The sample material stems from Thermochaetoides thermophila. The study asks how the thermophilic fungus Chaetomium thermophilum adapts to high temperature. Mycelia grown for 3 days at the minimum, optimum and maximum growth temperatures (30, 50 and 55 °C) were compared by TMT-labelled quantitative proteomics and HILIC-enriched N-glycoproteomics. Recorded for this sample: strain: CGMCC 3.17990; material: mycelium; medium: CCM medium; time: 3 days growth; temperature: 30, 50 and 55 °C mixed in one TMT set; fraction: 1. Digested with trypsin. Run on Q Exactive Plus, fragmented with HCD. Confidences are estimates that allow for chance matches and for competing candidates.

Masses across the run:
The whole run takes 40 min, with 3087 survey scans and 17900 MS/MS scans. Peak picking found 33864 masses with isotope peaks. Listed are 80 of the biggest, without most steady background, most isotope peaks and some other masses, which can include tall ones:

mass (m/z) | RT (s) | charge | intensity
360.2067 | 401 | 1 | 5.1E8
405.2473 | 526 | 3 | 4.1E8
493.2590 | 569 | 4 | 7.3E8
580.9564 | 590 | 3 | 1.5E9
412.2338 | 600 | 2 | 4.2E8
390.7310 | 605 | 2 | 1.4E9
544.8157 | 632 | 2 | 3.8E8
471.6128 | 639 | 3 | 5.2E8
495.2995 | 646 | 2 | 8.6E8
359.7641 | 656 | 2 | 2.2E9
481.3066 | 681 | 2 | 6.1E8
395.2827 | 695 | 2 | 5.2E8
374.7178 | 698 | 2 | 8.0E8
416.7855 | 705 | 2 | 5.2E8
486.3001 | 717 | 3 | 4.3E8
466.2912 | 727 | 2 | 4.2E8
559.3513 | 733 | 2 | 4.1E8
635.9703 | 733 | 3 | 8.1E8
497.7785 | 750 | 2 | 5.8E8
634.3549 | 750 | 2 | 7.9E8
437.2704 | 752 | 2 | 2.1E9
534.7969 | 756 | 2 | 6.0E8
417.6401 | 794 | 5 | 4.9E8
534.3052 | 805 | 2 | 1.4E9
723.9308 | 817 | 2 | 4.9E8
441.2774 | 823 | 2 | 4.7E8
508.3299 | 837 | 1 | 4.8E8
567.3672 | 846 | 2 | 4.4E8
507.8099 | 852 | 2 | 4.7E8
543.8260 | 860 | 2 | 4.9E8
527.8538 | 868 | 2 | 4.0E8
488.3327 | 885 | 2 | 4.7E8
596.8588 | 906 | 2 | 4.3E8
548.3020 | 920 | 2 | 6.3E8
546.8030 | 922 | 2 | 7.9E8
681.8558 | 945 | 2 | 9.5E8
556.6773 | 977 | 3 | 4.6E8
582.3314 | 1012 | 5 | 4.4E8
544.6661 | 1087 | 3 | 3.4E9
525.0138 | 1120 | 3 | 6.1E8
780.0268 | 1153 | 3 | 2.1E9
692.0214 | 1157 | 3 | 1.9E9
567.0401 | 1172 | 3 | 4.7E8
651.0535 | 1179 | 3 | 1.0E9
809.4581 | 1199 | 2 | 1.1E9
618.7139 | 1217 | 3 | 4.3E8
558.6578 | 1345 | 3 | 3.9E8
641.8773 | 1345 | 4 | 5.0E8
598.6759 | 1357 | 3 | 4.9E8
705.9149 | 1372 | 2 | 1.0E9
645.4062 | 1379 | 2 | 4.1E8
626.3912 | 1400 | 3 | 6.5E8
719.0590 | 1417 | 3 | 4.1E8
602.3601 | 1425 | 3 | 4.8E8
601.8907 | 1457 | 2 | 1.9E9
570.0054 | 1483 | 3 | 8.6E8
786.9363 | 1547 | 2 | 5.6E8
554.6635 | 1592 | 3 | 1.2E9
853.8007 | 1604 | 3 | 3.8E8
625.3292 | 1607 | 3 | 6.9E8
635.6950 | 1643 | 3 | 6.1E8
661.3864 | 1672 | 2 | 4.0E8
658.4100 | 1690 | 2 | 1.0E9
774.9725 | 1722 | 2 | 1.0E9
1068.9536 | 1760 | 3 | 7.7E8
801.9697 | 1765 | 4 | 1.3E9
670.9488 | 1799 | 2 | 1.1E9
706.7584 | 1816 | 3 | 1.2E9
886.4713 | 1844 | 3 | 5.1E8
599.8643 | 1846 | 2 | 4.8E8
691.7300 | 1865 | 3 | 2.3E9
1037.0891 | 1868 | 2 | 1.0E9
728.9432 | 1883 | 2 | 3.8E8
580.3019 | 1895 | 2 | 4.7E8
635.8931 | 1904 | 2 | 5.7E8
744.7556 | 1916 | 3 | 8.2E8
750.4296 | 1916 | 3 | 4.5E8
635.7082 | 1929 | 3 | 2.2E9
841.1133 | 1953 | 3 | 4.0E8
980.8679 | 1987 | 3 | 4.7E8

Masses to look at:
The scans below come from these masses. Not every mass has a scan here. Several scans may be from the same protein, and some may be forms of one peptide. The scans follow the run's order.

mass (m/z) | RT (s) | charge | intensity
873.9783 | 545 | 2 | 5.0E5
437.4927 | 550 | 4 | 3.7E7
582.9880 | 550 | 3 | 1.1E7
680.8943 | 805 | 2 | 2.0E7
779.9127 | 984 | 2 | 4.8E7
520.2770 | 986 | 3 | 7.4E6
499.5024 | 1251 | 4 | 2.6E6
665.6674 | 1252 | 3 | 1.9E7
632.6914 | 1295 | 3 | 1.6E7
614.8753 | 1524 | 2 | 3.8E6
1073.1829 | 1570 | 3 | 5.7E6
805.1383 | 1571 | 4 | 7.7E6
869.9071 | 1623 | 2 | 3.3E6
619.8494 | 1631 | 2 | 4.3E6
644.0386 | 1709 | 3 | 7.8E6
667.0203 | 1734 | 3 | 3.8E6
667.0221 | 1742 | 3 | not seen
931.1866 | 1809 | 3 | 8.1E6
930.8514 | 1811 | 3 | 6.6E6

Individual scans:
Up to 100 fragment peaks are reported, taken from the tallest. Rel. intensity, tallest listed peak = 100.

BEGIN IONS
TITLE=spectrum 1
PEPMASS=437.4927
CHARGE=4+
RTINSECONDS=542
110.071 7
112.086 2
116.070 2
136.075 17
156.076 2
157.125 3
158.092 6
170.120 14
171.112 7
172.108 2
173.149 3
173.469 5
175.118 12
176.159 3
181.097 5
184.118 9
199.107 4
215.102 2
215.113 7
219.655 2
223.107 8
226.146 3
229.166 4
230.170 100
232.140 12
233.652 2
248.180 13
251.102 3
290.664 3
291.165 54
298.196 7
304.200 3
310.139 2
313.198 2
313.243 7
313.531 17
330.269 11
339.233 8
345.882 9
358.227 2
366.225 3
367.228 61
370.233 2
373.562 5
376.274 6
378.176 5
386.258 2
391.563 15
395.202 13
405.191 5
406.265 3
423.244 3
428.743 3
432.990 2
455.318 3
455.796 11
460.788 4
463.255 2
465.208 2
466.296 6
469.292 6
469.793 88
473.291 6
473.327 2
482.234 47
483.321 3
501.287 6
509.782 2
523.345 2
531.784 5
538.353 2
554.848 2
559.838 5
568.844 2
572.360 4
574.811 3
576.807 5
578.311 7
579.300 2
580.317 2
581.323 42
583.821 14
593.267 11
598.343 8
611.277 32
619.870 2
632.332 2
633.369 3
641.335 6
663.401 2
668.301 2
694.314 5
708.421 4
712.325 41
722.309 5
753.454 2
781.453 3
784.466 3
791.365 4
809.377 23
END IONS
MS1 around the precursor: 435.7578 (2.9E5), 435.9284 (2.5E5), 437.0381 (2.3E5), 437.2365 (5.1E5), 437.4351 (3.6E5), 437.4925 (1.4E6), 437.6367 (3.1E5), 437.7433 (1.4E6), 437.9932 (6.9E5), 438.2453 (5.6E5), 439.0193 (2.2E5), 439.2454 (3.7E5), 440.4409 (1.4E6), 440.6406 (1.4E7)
Interpretation: (+229.16)-HVDK(+229.16)PTESYGR, confident
From: Ribulose-phosphate 3-epimerase (CTHT_0003090, G0RZI6, Chaetomium thermophilum)
Fragment annotation: {"175.12": "y1", "232.14": "y2", "395.20": "y3", "482.23": "y4", "611.28": "y5", "712.33": "y6", "809.38": "y7", "405.19": "y7++", "583.82": "y8++", "641.34": "y9++", "367.23": "b1", "184.12": "b1++", "466.30": "b2", "233.65": "b2++", "581.32": "b3", "291.17": "b3++", "469.79": "b4++", "313.53": "b4+++", "345.88": "b5+++", "568.84": "b6++", "633.37": "b7++", "158.09": "y1-NH3", "215.11": "y2-NH3", "378.18": "y3-NH3", "465.21": "y4-NH3", "593.27": "y5-H2O", "694.31": "y6-H2O", "791.37": "y7-H2O", "574.81": "y8-H2O++", "632.33": "y9-H2O++", "460.79": "b4-H2O++", "559.84": "b6-H2O++", "339.23": "a1", "432.99": "precursor-H2O++++", "171.11": "PT-CO internal", "181.10": "PT-H2O internal", "199.11": "PT internal", "215.10": "VD internal", "223.11": "SY-CO internal", "251.10": "SY internal", "455.32": "K(+229.16)P internal", "473.29": "DK(+229.16) internal", "572.36": "VDK(+229.16) internal", "110.07": "imm(H)", "112.09": "imm(R-NH3)", "136.08": "imm(Y)", "230.17": "whole tag"}

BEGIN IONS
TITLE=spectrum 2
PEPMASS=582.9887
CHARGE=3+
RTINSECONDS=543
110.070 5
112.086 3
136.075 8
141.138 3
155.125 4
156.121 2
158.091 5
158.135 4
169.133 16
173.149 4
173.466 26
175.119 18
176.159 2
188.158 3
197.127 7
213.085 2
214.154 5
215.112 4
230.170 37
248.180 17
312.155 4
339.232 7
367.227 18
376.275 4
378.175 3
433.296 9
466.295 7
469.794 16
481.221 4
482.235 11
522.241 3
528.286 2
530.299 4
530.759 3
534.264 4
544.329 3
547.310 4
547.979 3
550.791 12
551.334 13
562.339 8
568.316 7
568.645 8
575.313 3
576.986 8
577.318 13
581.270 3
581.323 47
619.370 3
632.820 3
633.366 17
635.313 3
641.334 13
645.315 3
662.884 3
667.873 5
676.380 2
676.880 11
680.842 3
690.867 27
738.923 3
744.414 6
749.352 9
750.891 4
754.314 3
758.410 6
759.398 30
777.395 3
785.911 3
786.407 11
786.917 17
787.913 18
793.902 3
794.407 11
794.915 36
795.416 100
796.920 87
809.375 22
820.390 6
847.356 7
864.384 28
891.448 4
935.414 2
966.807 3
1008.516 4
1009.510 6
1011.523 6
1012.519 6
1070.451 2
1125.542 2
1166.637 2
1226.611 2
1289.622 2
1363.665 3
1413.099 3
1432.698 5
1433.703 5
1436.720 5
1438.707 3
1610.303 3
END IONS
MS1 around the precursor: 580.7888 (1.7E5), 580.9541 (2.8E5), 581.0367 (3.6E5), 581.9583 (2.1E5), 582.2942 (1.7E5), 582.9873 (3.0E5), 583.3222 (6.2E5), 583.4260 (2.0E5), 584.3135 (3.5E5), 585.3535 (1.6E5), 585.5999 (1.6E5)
The same neutral mass as scan 1, at another charge and at about the same time. The peaks in common include scan 1's b2, b3, b4++, b7++, y1, y4, y7 and y9++.
Interpretation: (+229.16)-HVDK(+229.16)PTESYGR, confident
From: Ribulose-phosphate 3-epimerase (CTHT_0003090, G0RZI6, Chaetomium thermophilum)
Fragment annotation: {"175.12": "y1", "482.24": "y4", "809.38": "y7", "1166.64": "y8", "641.33": "y9++", "690.87": "y10++", "367.23": "b1", "466.30": "b2", "581.32": "b3", "469.79": "b4++", "633.37": "b7++", "676.88": "b8++", "758.41": "b9++", "786.92": "b10++", "158.09": "y1-NH3", "215.11": "y2-NH3", "378.18": "y3-NH3", "575.31": "y8-NH3++", "632.82": "y9-NH3++", "667.87": "b8-H2O++", "339.23": "a1", "576.99": "precursor-H2O+++", "577.32": "precursor-NH3+++", "110.07": "imm(H)", "112.09": "imm(R-NH3)", "136.08": "imm(Y)", "230.17": "whole tag"}

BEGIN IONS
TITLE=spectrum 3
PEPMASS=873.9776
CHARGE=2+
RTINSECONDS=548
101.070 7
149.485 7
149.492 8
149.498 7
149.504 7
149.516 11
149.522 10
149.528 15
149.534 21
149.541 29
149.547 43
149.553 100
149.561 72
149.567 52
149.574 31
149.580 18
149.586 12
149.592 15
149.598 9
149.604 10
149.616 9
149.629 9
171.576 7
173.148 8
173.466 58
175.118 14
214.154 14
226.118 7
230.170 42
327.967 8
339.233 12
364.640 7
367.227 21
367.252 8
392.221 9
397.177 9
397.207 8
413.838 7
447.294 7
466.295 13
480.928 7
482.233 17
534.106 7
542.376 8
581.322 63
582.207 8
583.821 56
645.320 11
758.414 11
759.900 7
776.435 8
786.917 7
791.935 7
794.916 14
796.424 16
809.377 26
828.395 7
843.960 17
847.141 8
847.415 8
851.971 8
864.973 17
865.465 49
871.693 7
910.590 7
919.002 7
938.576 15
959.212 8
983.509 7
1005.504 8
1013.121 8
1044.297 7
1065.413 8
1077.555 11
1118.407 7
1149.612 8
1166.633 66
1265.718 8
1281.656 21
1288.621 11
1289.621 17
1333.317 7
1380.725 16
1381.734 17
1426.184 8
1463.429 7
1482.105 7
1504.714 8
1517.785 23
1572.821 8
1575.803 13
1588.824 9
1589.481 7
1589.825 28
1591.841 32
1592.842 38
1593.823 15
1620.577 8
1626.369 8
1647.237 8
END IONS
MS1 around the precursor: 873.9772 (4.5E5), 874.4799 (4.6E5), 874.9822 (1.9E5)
Same neutral mass as scan 1, at another charge and at about the same time. Shared peaks include that scan's b1, b2, b3, y1, y4, y7 and y8++.
Interpretation: (+229.16)-HVDK(+229.16)PTESYGR, confident
From: Ribulose-phosphate 3-epimerase (CTHT_0003090, G0RZI6, Chaetomium thermophilum)
Fragment annotation: {"175.12": "y1", "482.23": "y4", "809.38": "y7", "1166.63": "y8", "583.82": "y8++", "1281.66": "y9", "1380.73": "y10", "367.23": "b1", "466.30": "b2", "581.32": "b3", "938.58": "b4", "1265.72": "b7", "758.41": "b9++", "1572.82": "b10", "786.92": "b10++", "1149.61": "y8-NH3", "339.23": "a1", "864.97": "precursor-H2O++", "865.47": "precursor-NH3++", "230.17": "whole tag", "1381.73": "y10 isotope"}

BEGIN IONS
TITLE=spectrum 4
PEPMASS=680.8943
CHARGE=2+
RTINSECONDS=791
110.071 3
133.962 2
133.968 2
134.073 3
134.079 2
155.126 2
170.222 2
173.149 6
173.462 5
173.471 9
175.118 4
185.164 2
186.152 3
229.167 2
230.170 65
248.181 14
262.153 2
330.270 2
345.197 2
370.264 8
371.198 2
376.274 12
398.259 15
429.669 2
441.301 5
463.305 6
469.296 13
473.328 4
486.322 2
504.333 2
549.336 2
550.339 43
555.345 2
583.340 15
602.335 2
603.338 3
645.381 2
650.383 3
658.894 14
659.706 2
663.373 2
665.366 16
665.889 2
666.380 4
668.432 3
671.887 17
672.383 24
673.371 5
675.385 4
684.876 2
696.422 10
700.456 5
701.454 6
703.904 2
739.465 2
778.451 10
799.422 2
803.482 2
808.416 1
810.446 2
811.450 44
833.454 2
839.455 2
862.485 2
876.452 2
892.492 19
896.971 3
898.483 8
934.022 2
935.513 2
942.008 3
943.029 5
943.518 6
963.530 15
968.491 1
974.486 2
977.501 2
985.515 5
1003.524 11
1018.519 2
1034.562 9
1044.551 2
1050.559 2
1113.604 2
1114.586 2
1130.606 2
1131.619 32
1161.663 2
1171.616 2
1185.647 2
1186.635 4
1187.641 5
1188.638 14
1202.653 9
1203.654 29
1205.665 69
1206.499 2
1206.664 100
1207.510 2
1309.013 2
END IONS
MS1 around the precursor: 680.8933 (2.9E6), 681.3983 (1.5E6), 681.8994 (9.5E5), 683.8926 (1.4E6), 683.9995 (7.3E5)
Interpretation: (+229.16)-PAANLDSSK(+229.16), confident
From: NAD-specific glutamate dehydrogenase (CTHT_0027020, G0S6V6, Chaetomium thermophilum)
Fragment annotation: {"376.27": "y1", "463.31": "y2", "550.34": "y3", "665.37": "y4", "778.45": "y5", "892.49": "y6", "963.53": "y7", "1034.56": "y8", "398.26": "b2", "469.30": "b3", "583.34": "b4", "696.42": "b5", "811.45": "b6", "898.48": "b7", "985.52": "b8", "968.49": "b8-NH3", "370.26": "a2", "441.30": "a3", "555.35": "a4", "668.43": "a5", "671.89": "precursor-H2O++", "672.38": "precursor-NH3++", "230.17": "whole tag"}

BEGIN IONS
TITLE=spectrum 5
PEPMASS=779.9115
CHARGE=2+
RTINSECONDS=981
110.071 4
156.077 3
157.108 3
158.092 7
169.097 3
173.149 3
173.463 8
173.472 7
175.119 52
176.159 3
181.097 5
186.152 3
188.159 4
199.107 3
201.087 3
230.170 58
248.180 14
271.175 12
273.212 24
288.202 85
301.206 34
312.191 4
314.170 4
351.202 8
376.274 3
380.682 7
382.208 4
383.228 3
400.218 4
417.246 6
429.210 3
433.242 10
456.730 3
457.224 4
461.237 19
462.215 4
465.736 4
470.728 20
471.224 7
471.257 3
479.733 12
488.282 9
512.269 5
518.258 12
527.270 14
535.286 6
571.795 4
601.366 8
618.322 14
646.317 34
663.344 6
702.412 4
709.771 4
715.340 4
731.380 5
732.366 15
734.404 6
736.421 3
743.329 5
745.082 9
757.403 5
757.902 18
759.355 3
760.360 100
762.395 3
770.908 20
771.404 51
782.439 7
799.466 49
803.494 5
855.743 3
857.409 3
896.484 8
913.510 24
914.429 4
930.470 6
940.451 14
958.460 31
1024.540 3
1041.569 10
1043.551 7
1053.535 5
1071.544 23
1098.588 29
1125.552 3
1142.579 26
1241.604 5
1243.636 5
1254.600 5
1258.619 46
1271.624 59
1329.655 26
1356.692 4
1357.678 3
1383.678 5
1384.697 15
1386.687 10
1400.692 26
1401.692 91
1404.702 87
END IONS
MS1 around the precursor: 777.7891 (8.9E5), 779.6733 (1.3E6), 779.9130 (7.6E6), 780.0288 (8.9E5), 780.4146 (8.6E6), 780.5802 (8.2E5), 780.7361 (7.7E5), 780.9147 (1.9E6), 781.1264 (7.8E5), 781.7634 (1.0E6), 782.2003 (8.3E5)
Interpretation: (+229.16)-AC(+57.02)GQNPTLAEIR, confident
From: Calmodulin (CTHT_0036700, G0S7L0, Chaetomium thermophilum)
Fragment annotation: {"175.12": "y1", "288.20": "y2", "417.25": "y3", "488.28": "y4", "601.37": "y5", "702.41": "y6", "799.47": "y7", "913.51": "y8", "1041.57": "y9", "1098.59": "y10", "1258.62": "y11", "301.21": "b1", "461.24": "b2", "518.26": "b3", "646.32": "b4", "760.36": "b5", "857.41": "b6", "958.46": "b7", "1071.54": "b8", "1142.58": "b9", "1271.62": "b10", "1384.70": "b11", "157.11": "y1-H2O", "158.09": "y1-NH3", "271.18": "y2-NH3", "400.22": "y3-NH3", "471.26": "y4-NH3", "782.44": "y7-NH3", "896.48": "y8-NH3", "1024.54": "y9-NH3", "743.33": "b5-NH3", "940.45": "b7-H2O", "1053.54": "b8-H2O", "1125.55": "b9-NH3", "1254.60": "b10-NH3", "273.21": "a1", "433.24": "a2", "618.32": "a4", "732.37": "a5", "930.47": "a7", "1043.55": "a8", "1243.64": "a10", "770.91": "precursor-H2O++", "771.40": "precursor-NH3++", "181.10": "PT-H2O internal", "199.11": "PT internal", "201.09": "AE internal", "312.19": "PTL internal", "314.17": "LAE internal", "383.23": "PTLA internal", "512.27": "PTLAE internal", "230.17": "whole tag"}

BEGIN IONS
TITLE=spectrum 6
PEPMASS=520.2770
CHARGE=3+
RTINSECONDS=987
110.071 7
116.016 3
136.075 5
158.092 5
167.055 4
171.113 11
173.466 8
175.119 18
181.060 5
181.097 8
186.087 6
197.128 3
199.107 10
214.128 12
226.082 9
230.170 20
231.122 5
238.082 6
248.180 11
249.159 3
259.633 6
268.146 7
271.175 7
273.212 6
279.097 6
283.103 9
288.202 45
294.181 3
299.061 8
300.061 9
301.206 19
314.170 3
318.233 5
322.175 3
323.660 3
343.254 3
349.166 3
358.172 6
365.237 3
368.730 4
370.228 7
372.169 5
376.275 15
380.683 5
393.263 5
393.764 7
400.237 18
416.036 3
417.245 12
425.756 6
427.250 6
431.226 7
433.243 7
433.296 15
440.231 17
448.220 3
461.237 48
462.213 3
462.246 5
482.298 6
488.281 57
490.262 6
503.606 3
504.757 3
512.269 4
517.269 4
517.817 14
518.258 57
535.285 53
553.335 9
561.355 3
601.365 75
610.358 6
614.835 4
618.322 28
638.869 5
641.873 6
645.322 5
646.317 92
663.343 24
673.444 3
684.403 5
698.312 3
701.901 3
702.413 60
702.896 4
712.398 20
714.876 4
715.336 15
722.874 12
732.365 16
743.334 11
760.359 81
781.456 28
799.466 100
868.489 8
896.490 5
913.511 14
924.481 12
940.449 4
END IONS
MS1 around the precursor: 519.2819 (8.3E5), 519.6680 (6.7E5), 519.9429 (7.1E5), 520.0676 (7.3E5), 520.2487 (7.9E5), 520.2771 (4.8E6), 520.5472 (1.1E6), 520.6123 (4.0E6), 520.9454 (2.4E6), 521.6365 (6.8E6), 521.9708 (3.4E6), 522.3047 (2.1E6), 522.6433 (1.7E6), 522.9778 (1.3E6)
The same neutral mass as scan 5, in a different charge state and at about the same time. The peaks in common include that scan's y1, y2, y3, y4, y5, y6, y7 and y8.
Interpretation: (+229.16)-AC(+57.02)GQNPTLAEIR, confident
From: Calmodulin (CTHT_0036700, G0S7L0, Chaetomium thermophilum)
Fragment annotation: {"175.12": "y1", "288.20": "y2", "417.25": "y3", "488.28": "y4", "601.37": "y5", "702.41": "y6", "799.47": "y7", "400.24": "y7++", "913.51": "y8", "301.21": "b1", "461.24": "b2", "518.26": "b3", "646.32": "b4", "760.36": "b5", "158.09": "y1-NH3", "271.18": "y2-NH3", "684.40": "y6-H2O", "781.46": "y7-H2O", "896.49": "y8-NH3", "743.33": "b5-NH3", "940.45": "b7-H2O", "273.21": "a1", "433.24": "a2", "490.26": "a3", "618.32": "a4", "732.37": "a5", "171.11": "PT-CO internal", "181.10": "PT-H2O internal", "186.09": "GQ internal", "199.11": "PT internal", "314.17": "LAE internal", "512.27": "PTLAE internal", "230.17": "whole tag"}

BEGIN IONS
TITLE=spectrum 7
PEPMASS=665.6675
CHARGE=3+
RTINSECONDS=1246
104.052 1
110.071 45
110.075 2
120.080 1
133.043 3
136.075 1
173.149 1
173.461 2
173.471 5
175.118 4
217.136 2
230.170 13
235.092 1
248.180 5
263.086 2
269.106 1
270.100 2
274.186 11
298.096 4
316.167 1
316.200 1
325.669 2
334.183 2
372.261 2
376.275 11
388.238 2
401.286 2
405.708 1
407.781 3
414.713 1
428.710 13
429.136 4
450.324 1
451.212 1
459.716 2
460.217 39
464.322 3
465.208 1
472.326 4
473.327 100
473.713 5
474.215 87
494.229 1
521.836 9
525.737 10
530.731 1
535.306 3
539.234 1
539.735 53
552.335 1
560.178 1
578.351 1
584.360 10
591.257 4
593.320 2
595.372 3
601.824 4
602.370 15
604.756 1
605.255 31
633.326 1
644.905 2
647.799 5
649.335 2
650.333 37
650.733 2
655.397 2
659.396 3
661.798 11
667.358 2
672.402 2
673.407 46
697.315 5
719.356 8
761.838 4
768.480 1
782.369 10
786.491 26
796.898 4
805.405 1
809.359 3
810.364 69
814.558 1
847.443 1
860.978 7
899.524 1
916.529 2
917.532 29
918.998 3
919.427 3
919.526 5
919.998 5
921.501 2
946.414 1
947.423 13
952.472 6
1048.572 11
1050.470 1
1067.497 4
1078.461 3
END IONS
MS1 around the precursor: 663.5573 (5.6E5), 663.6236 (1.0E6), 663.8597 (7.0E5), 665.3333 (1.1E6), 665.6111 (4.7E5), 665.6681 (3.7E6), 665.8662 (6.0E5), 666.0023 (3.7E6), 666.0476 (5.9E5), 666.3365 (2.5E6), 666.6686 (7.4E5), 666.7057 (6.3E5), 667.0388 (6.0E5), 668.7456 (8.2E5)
Interpretation: (+229.16)-GTFDC(+57.02)HMMIAEPK(+229.16), confident
From: Ribulose-phosphate 3-epimerase (CTHT_0003090, G0RZI6, Chaetomium thermophilum)
Fragment annotation: {"376.28": "y1", "473.33": "y2", "602.37": "y3", "673.41": "y4", "786.49": "y5", "917.53": "y6", "1048.57": "y7", "593.32": "y8++", "388.24": "b2", "535.31": "b3", "650.33": "b4", "810.36": "b5", "947.42": "b6", "474.22": "b6++", "1078.46": "b7", "539.74": "b7++", "605.26": "b8++", "661.80": "b9++", "697.32": "b10++", "761.84": "b11++", "584.36": "y3-H2O", "655.40": "y4-H2O", "768.48": "y5-H2O", "899.52": "y6-H2O", "465.21": "b6-H2O++", "530.73": "b7-H2O++", "782.37": "a5", "919.43": "a6", "1050.47": "a7", "235.09": "MM-CO internal", "263.09": "MM internal", "269.11": "HM internal", "270.10": "C(+57.02)H-CO internal", "298.10": "C(+57.02)H internal", "316.17": "MIA internal", "429.14": "C(+57.02)HM internal", "560.18": "C(+57.02)HMM internal", "104.05": "imm(M)", "110.07": "imm(H)", "120.08": "imm(F)", "133.04": "imm(C(cam))", "230.17": "whole tag"}

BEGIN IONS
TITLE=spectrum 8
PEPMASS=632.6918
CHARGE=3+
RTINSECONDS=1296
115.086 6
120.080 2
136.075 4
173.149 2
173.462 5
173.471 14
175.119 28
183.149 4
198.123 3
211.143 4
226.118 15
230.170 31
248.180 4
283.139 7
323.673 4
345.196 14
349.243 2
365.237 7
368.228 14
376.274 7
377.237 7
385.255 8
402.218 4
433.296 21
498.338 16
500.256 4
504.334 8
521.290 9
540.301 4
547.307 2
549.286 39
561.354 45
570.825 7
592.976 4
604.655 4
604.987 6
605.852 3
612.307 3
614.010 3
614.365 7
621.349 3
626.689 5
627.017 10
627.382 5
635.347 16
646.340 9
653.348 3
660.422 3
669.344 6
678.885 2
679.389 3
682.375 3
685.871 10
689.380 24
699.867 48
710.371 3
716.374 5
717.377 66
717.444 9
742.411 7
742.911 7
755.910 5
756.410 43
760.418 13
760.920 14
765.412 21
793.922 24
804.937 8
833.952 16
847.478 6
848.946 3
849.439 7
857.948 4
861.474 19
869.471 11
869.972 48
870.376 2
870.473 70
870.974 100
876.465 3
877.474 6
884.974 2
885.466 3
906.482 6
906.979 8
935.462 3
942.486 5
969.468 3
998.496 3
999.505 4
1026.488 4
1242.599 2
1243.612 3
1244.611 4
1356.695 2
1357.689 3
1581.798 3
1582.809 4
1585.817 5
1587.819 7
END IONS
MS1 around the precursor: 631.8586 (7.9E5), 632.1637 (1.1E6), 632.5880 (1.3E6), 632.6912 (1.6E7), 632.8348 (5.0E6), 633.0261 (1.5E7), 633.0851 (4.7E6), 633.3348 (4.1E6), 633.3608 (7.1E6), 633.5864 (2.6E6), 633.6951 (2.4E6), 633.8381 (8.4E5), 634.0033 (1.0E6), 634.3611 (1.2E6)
Interpretation: (+229.16)-FYENK(+229.16)EELPLR, confident
From: NADH dehydrogenase [ubiquinone] 1 alpha subcomplex subunit (CTHT_0027690, G0S775, Chaetomium thermophilum)
Fragment annotation: {"175.12": "y1", "385.26": "y3", "498.34": "y4", "627.38": "y5", "614.37": "y8++", "678.89": "y9++", "760.42": "y10++", "377.24": "b1", "540.30": "b2", "669.34": "b3", "570.83": "b5++", "635.35": "b6++", "699.87": "b7++", "756.41": "b8++", "804.94": "b9++", "861.47": "b10++", "368.23": "y3-NH3", "605.85": "y8-NH3++", "349.24": "a1", "626.69": "precursor-H2O+++", "627.02": "precursor-NH3+++", "120.08": "imm(F)", "136.08": "imm(Y)", "230.17": "whole tag", "679.39": "y9++ isotope", "760.92": "y10++ isotope"}

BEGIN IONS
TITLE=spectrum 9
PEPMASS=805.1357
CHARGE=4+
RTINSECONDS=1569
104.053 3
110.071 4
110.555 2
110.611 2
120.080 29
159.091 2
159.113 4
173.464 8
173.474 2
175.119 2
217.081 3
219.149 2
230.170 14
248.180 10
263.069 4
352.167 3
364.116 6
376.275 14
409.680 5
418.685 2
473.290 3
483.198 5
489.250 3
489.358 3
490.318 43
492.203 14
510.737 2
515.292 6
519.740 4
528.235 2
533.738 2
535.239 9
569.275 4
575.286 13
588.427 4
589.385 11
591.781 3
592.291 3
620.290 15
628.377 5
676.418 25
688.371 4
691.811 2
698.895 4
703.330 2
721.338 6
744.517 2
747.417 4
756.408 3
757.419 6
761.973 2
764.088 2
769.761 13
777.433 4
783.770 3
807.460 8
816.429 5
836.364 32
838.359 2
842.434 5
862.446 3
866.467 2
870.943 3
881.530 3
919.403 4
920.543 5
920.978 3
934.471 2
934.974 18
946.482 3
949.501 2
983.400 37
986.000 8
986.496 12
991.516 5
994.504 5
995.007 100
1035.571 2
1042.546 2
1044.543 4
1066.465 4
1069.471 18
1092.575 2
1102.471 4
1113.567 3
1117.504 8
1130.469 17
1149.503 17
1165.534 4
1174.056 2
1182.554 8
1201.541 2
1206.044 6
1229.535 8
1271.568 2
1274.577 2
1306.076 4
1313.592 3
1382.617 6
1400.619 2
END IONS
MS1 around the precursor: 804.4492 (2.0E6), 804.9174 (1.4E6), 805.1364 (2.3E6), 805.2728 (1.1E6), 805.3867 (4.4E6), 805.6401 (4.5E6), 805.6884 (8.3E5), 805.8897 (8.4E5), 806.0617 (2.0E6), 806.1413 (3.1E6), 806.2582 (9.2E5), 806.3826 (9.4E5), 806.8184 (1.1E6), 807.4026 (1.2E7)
Interpretation: (+229.16)-DSGMTDM(+15.99)FVPC(+57.02)GGRPESIDLMSVNK(+229.16), confident
From: NAD-specific glutamate dehydrogenase (CTHT_0027020, G0S6V6, Chaetomium thermophilum)
Fragment annotation: {"376.28": "y1", "490.32": "y2", "589.39": "y3", "676.42": "y4", "807.46": "y5", "920.54": "y6", "1035.57": "y7", "866.47": "y14++", "946.48": "y15++", "995.01": "y16++", "1044.54": "y17++", "489.25": "b3", "620.29": "b4", "721.34": "b5", "836.36": "b6", "983.40": "b7", "1130.47": "b8", "1229.54": "b9", "1149.50": "b19++", "1206.04": "b20++", "1271.57": "b21++", "473.29": "y2-NH3", "986.00": "y16-H2O++", "986.50": "y16-NH3++", "703.33": "b5-H2O", "919.40": "b7-CH4SO", "1066.47": "b8-CH4SO", "1165.53": "b9-CH4SO", "1306.08": "b22-H2O++", "1102.47": "a8", "1201.54": "a9", "217.08": "TD internal", "263.07": "DM(+15.99) internal", "364.12": "TDM(+15.99) internal", "528.24": "PC(+57.02)GGR internal", "104.05": "imm(M)", "120.08": "imm(F)", "230.17": "whole tag"}

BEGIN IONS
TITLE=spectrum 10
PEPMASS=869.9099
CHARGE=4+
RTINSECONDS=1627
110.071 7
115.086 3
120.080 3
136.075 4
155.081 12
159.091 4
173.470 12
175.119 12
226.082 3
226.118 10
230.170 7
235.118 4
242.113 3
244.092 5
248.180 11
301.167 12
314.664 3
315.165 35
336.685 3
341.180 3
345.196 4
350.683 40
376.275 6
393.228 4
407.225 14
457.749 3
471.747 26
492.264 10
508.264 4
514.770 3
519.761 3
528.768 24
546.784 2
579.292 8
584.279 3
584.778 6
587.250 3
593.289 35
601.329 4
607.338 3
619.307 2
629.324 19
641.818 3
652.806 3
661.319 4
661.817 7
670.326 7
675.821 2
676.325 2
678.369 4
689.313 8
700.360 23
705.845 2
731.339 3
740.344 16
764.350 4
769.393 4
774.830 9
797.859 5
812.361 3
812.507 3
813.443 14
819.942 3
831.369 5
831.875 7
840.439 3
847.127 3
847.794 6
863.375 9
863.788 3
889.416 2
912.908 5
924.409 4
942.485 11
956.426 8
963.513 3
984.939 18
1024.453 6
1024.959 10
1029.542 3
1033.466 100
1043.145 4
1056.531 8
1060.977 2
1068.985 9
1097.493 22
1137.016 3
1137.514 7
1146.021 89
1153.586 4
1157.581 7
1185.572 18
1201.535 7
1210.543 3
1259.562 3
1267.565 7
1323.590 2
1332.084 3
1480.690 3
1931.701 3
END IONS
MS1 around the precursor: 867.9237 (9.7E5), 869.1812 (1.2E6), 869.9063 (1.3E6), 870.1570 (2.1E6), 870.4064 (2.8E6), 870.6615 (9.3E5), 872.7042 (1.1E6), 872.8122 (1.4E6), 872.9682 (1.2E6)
Interpretation: (+229.16)-DFHALENEPGAPGSVMDEEEEREAVFWR with an M+1 precursor, confident
From: Uncharacterized protein (CTHT_0070270, G0SHJ8, Chaetomium thermophilum)
Fragment annotation: {"175.12": "y1", "508.26": "y3", "607.34": "y4", "678.37": "y5", "963.51": "y7", "546.78": "y8++", "675.82": "y10++", "740.34": "y11++", "797.86": "y12++", "863.38": "y13++", "912.91": "y14++", "956.43": "y15++", "984.94": "y16++", "1033.47": "y17++", "689.31": "y17+++", "1068.99": "y18++", "1097.49": "y19++", "1146.02": "y20++", "764.35": "y20+++", "1210.54": "y21++", "1267.57": "y22++", "1332.08": "y23++", "345.20": "b1", "492.26": "b2", "629.32": "b3", "315.17": "b3++", "700.36": "b4", "350.68": "b4++", "813.44": "b5", "407.23": "b5++", "942.49": "b6", "471.75": "b6++", "1056.53": "b7", "528.77": "b7++", "1185.57": "b8", "593.29": "b8++", "641.82": "b9++", "670.33": "b10++", "705.85": "b11++", "731.34": "y11-H2O++", "1024.45": "y17-H2O++", "1024.96": "y17-NH3++", "1137.02": "y20-H2O++", "1137.51": "y20-NH3++", "1201.54": "y21-H2O++", "519.76": "b7-H2O++", "584.28": "b8-H2O++", "584.78": "b8-NH3++", "661.32": "b10-H2O++", "661.82": "b10-NH3++", "601.33": "a3", "1157.58": "a8", "155.08": "PG internal", "226.08": "EN-H2O internal", "226.12": "PGA internal", "242.11": "PGS internal", "244.09": "EN internal", "341.18": "PGSV internal", "587.25": "PGSVMD internal", "110.07": "imm(H)", "120.08": "imm(F)", "159.09": "imm(W)", "230.17": "whole tag", "676.33": "y10++ isotope"}

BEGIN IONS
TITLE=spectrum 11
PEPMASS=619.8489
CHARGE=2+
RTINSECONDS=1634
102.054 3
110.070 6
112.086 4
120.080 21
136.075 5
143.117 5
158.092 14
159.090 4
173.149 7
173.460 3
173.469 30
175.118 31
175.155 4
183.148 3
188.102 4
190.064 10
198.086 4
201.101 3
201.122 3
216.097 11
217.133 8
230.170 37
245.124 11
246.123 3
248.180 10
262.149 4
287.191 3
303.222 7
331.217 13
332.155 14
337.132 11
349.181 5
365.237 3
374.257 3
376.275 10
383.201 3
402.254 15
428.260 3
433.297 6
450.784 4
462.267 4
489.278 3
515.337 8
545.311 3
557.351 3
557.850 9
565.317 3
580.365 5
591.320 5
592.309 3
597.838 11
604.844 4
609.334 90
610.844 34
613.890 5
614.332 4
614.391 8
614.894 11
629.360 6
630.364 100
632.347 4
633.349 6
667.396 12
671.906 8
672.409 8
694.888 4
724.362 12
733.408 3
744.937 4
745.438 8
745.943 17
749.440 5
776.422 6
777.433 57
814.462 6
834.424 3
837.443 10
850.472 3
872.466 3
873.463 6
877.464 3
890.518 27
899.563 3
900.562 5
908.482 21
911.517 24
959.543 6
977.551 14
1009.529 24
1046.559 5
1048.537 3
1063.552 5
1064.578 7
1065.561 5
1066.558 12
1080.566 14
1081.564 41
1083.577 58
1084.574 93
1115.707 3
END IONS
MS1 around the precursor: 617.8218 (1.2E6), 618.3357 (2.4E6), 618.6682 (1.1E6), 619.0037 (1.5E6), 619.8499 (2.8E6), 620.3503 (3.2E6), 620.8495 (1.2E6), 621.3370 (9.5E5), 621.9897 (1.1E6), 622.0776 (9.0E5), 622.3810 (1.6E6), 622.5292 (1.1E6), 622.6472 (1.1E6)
Interpretation: (+229.16)-TALDFLSSR, confident
From: Ribonuclease H2 subunit B (CTHT_0042940, G0SAN8, Chaetomium thermophilum)
Fragment annotation: {"175.12": "y1", "262.15": "y2", "349.18": "y3", "462.27": "y4", "609.33": "y5", "724.36": "y6", "837.44": "y7", "908.48": "y8", "331.22": "b1", "402.25": "b2", "515.34": "b3", "630.36": "b4", "777.43": "b5", "890.52": "b6", "977.55": "b7", "1064.58": "b8", "158.09": "y1-NH3", "245.12": "y2-NH3", "332.16": "y3-NH3", "591.32": "y5-H2O", "592.31": "y5-NH3", "959.54": "b7-H2O", "1046.56": "b8-H2O", "303.22": "a1", "374.26": "a2", "749.44": "a5", "610.84": "precursor-H2O++", "201.12": "LS internal", "112.09": "imm(R-NH3)", "120.08": "imm(F)", "230.17": "whole tag"}

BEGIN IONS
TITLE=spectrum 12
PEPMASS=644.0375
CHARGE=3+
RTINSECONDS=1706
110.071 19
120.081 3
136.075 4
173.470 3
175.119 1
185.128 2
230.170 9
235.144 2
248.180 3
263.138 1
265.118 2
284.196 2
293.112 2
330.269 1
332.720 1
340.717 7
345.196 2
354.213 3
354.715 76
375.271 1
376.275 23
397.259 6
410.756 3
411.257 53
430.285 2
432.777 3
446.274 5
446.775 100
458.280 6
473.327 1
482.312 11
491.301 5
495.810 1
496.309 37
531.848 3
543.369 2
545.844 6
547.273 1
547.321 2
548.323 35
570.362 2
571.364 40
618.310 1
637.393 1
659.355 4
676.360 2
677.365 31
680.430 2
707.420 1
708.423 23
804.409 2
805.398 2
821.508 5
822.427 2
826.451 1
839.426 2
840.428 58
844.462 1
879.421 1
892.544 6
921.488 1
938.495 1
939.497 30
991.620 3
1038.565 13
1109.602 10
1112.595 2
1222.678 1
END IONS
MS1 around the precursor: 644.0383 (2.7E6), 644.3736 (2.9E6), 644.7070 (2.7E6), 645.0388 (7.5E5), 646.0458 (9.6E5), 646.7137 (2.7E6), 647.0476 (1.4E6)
Interpretation: (+229.16)-DILHLAVVYEGDK(+229.16), confident
From: Large ribosomal subunit protein uL4m (CTHT_0028910, G0S7V1, Chaetomium thermophilum)
Fragment annotation: {"376.28": "y1", "491.30": "y2", "548.32": "y3", "677.37": "y4", "840.43": "y5", "939.50": "y6", "1038.57": "y7", "1109.60": "y8", "1222.68": "y9", "345.20": "b1", "458.28": "b2", "571.36": "b3", "708.42": "b4", "354.72": "b4++", "821.51": "b5", "411.26": "b5++", "892.54": "b6", "446.78": "b6++", "991.62": "b7", "496.31": "b7++", "545.84": "b8++", "659.36": "y4-H2O", "921.49": "y6-H2O", "430.29": "a2", "543.37": "a3", "680.43": "a4", "185.13": "LA internal", "235.14": "VY-CO internal", "263.14": "VY internal", "265.12": "YE-CO internal", "284.20": "LAV internal", "293.11": "YE internal", "110.07": "imm(H)", "136.08": "imm(Y)", "230.17": "whole tag"}

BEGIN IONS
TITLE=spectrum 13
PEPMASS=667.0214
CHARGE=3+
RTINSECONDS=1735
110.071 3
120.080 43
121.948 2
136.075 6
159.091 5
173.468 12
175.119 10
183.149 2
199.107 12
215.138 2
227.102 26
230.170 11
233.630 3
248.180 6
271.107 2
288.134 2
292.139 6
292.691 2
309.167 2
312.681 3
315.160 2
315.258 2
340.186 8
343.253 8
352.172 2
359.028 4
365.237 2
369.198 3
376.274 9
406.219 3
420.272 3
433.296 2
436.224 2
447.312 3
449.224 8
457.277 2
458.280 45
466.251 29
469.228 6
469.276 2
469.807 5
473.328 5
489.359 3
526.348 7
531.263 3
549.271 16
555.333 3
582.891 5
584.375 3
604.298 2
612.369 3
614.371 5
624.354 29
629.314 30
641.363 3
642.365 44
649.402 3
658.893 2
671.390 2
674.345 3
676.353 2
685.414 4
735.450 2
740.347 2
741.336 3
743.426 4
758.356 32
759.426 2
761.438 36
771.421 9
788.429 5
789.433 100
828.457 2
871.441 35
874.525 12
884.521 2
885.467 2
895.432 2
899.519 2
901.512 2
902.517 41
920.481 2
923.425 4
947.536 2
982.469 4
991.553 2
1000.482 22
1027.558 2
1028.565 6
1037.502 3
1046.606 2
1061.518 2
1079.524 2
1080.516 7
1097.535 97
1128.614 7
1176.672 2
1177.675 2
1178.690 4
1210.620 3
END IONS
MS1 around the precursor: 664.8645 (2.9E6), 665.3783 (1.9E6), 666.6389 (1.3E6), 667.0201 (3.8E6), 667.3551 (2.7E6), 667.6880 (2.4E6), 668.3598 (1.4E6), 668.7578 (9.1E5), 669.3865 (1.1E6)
Interpretation: (+229.16)-LDPSFLPEIEYPH(+57.02)R, probable
From: NAD-specific glutamate dehydrogenase (CTHT_0027020, G0S6V6, Chaetomium thermophilum)
Fragment annotation: {"175.12": "y1", "369.20": "y2", "466.25": "y3", "233.63": "y3++", "629.31": "y4", "315.16": "y4++", "758.36": "y5", "871.44": "y6", "436.22": "y6++", "1000.48": "y7", "1097.54": "y8", "549.27": "y8++", "1210.62": "y9", "343.25": "b1", "458.28": "b2", "555.33": "b3", "642.37": "b4", "789.43": "b5", "902.52": "b6", "1128.61": "b8", "352.17": "y2-NH3", "449.22": "y3-NH3", "740.35": "y5-H2O", "741.34": "y5-NH3", "982.47": "y7-H2O", "1079.52": "y8-H2O", "1080.52": "y8-NH3", "624.35": "b4-H2O", "771.42": "b5-H2O", "315.26": "a1", "614.37": "a4", "761.44": "a5", "874.53": "a6", "199.11": "PE-CO internal", "227.10": "PE internal", "292.14": "PH(+57.02) internal", "340.19": "LPE internal", "469.23": "PEIE internal", "110.07": "imm(H)", "120.08": "imm(F)", "136.08": "imm(Y)", "230.17": "whole tag"}

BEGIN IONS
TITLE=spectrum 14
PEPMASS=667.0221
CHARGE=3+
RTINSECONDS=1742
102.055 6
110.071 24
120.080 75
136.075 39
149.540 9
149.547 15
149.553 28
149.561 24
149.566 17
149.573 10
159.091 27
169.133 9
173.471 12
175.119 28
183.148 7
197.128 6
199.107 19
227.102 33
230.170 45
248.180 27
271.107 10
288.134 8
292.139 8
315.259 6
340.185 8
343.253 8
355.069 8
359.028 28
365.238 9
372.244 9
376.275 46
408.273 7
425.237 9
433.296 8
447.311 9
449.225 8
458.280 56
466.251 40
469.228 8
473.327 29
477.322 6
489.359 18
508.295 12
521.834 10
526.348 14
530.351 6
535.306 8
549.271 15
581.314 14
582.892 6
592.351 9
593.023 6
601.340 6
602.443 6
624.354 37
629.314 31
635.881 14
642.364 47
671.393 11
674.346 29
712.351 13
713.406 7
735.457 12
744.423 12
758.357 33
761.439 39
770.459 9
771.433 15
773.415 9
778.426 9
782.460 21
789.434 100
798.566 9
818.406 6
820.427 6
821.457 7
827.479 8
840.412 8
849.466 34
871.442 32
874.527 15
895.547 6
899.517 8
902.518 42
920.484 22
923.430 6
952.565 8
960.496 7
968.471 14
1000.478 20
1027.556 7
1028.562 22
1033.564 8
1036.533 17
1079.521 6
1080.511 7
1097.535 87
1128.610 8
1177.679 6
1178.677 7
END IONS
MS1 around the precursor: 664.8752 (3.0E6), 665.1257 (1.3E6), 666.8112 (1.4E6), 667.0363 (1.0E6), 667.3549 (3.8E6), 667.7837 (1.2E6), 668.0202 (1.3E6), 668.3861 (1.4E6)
The same precursor as scan 13 and at about the same time. Shared peaks include that scan's y1, y3, y4, y5, y6, y7, y8 and y8++.
Interpretation: (+229.16)-LDPSFLPEIEYPH(+57.02)R, likely
From: NAD-specific glutamate dehydrogenase (CTHT_0027020, G0S6V6, Chaetomium thermophilum), if the peptide is right
Fragment annotation: {"175.12": "y1", "466.25": "y3", "629.31": "y4", "758.36": "y5", "871.44": "y6", "1000.48": "y7", "1097.54": "y8", "549.27": "y8++", "343.25": "b1", "458.28": "b2", "642.36": "b4", "789.43": "b5", "902.52": "b6", "1128.61": "b8", "449.23": "y3-NH3", "1079.52": "y8-H2O", "1080.51": "y8-NH3", "624.35": "b4-H2O", "315.26": "a1", "761.44": "a5", "874.53": "a6", "199.11": "PE-CO internal", "227.10": "PE internal", "292.14": "PH(+57.02) internal", "340.19": "LPE internal", "469.23": "PEIE internal", "102.06": "imm(E)", "110.07": "imm(H)", "120.08": "imm(F)", "136.08": "imm(Y)", "230.17": "whole tag"}

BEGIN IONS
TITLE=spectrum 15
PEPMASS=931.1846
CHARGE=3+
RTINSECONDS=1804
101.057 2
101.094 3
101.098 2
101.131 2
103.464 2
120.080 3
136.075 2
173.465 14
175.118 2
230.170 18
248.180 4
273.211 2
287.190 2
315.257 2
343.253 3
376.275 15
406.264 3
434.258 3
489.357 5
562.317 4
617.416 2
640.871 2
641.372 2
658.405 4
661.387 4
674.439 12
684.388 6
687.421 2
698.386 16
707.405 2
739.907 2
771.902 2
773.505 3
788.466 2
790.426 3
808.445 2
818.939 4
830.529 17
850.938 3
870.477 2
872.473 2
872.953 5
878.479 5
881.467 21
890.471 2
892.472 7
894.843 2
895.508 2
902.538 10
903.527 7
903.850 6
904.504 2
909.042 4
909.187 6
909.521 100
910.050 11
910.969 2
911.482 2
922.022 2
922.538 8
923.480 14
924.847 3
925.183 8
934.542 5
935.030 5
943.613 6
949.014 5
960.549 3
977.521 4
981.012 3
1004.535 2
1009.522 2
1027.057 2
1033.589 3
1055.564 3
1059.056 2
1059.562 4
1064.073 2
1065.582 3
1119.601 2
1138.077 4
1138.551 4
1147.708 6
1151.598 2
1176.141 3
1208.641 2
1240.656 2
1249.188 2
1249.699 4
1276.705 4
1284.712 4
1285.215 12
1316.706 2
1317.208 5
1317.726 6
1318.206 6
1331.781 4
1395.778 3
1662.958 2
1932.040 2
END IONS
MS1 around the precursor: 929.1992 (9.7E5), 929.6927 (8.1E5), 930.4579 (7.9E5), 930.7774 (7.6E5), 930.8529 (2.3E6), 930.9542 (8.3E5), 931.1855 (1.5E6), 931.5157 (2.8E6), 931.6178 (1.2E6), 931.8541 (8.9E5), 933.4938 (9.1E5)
Interpretation: (+229.16)-GFQVFDK(+229.16)DM(+15.99)TGFIGVGQLK(+229.16) with an M+1 precursor, confident
From: Calmodulin (CTHT_0036700, G0S7L0, Chaetomium thermophilum)
Fragment annotation: {"376.28": "y1", "489.36": "y2", "617.42": "y3", "674.44": "y4", "773.51": "y5", "830.53": "y6", "943.61": "y7", "1147.71": "y9", "934.54": "y13++", "1065.58": "y15++", "287.19": "b1", "434.26": "b2", "562.32": "b3", "661.39": "b4", "808.45": "b5", "923.48": "b6", "640.87": "b7++", "698.39": "b8++", "771.90": "b9++", "850.94": "b11++", "981.01": "b13++", "1009.52": "b14++", "1059.06": "b15++", "1151.60": "b17++", "1331.78": "y11-CH4SO", "902.54": "y13-CH4SO++", "1033.59": "y15-CH4SO++", "406.26": "a2", "909.52": "precursor-CH4SO+++", "924.85": "precursor-H2O+++", "925.18": "precursor-NH3+++", "1395.78": "precursor++", "120.08": "imm(F)", "230.17": "whole tag", "641.37": "b7++ isotope", "1059.56": "b15++ isotope"}

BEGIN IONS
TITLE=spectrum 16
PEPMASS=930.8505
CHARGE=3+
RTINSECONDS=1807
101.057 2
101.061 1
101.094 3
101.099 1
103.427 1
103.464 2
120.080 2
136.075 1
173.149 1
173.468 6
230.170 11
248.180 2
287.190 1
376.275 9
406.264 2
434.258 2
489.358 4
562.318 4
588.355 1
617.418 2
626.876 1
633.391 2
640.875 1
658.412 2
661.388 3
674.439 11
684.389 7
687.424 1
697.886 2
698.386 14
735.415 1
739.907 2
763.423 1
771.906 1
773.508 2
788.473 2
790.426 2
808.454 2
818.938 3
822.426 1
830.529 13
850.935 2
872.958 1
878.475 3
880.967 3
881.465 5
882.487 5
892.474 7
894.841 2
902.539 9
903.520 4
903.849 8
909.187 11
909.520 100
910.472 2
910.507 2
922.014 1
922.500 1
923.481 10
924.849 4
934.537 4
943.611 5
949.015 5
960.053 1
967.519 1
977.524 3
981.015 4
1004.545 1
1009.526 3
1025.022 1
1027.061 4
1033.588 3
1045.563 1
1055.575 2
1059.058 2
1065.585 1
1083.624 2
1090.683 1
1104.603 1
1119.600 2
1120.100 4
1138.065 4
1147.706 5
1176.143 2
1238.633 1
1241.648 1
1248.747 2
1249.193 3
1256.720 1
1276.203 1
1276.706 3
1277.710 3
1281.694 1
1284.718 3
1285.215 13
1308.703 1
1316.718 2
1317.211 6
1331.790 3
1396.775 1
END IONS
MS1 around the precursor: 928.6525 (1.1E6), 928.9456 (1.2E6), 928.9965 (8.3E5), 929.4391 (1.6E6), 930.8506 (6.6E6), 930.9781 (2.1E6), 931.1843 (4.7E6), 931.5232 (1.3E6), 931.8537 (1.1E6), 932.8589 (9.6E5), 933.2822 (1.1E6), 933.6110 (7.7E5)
Interpretation: (+229.16)-GFQVFDK(+229.16)DM(+15.99)TGFIGVGQLK(+229.16), confident
From: Calmodulin (CTHT_0036700, G0S7L0, Chaetomium thermophilum)
Fragment annotation: {"376.28": "y1", "489.36": "y2", "617.42": "y3", "674.44": "y4", "773.51": "y5", "830.53": "y6", "943.61": "y7", "1090.68": "y8", "1147.71": "y9", "1248.75": "y10", "934.54": "y13++", "1065.59": "y15++", "287.19": "b1", "434.26": "b2", "562.32": "b3", "661.39": "b4", "808.45": "b5", "923.48": "b6", "640.88": "b7++", "698.39": "b8++", "771.91": "b9++", "822.43": "b10++", "850.94": "b11++", "981.02": "b13++", "1009.53": "b14++", "1059.06": "b15++", "1331.79": "y11-CH4SO", "902.54": "y13-CH4SO++", "1033.59": "y15-CH4SO++", "406.26": "a2", "633.39": "a4", "909.52": "precursor-CH4SO+++", "924.85": "precursor-H2O+++", "120.08": "imm(F)", "230.17": "whole tag"}

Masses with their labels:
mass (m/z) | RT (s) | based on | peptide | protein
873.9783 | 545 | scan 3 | (+229.16)-HVDK(+229.16)PTESYGR | Ribulose-phosphate 3-epimerase (G0RZI6)
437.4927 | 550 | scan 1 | (+229.16)-HVDK(+229.16)PTESYGR | Ribulose-phosphate 3-epimerase (G0RZI6)
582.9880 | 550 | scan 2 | (+229.16)-HVDK(+229.16)PTESYGR | Ribulose-phosphate 3-epimerase (G0RZI6)
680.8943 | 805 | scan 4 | (+229.16)-PAANLDSSK(+229.16) | NAD-specific glutamate dehydrogenase (G0S6V6)
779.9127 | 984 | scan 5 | (+229.16)-AC(+57.02)GQNPTLAEIR | Calmodulin (G0S7L0)
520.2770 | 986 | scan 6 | (+229.16)-AC(+57.02)GQNPTLAEIR | Calmodulin (G0S7L0)
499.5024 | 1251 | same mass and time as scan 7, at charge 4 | (+229.16)-GTFDC(+57.02)HMMIAEPK(+229.16) | Ribulose-phosphate 3-epimerase (G0RZI6)
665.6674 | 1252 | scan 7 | (+229.16)-GTFDC(+57.02)HMMIAEPK(+229.16) | Ribulose-phosphate 3-epimerase (G0RZI6)
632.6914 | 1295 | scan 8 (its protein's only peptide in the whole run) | (+229.16)-FYENK(+229.16)EELPLR | NADH dehydrogenase [ubiquinone] 1 alpha subcomplex subunit (G0S775) (rests on one peptide)
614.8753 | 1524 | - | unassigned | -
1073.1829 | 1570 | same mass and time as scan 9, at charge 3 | (+229.16)-DSGMTDM(+15.99)FVPC(+57.02)GGRPESIDLMSVNK(+229.16) | NAD-specific glutamate dehydrogenase (G0S6V6)
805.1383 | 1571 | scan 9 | (+229.16)-DSGMTDM(+15.99)FVPC(+57.02)GGRPESIDLMSVNK(+229.16) | NAD-specific glutamate dehydrogenase (G0S6V6)
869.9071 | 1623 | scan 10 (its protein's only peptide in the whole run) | (+229.16)-DFHALENEPGAPGSVMDEEEEREAVFWR with an M+1 precursor | Uncharacterized protein (G0SHJ8) (rests on one peptide)
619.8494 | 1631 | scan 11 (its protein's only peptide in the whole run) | (+229.16)-TALDFLSSR | Ribonuclease H2 subunit B (G0SAN8) (rests on one peptide)
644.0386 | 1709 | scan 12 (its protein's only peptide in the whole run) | (+229.16)-DILHLAVVYEGDK(+229.16) | Large ribosomal subunit protein uL4m (G0S7V1) (rests on one peptide)
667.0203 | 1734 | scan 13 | (+229.16)-LDPSFLPEIEYPH(+57.02)R | NAD-specific glutamate dehydrogenase (G0S6V6)
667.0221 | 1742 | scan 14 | (+229.16)-LDPSFLPEIEYPH(+57.02)R (uncertain) | NAD-specific glutamate dehydrogenase (G0S6V6), if the peptide is right
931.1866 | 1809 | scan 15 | (+229.16)-GFQVFDK(+229.16)DM(+15.99)TGFIGVGQLK(+229.16) with an M+1 precursor | Calmodulin (G0S7L0)
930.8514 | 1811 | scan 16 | (+229.16)-GFQVFDK(+229.16)DM(+15.99)TGFIGVGQLK(+229.16) | Calmodulin (G0S7L0)

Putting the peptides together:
- Scans 1, 2, 3 and 7: 2 peptides of Ribulose-phosphate 3-epimerase (CTHT_0003090, G0RZI6, Chaetomium thermophilum). These scans cover residues 60-83 of its 252 residues.
- Scans 4, 9 and 13: 3 peptides of NAD-specific glutamate dehydrogenase (CTHT_0027020, G0S6V6, Chaetomium thermophilum). These scans cover residues 368-376, 564-577 and 866-890 of its 1103 residues. Scan 14 may belong here too.
- Scans 5, 6, 15 and 16: 2 peptides of Calmodulin (CTHT_0036700, G0S7L0, Chaetomium thermophilum). These scans cover residues 32-43 and 80-98 of its 139 residues.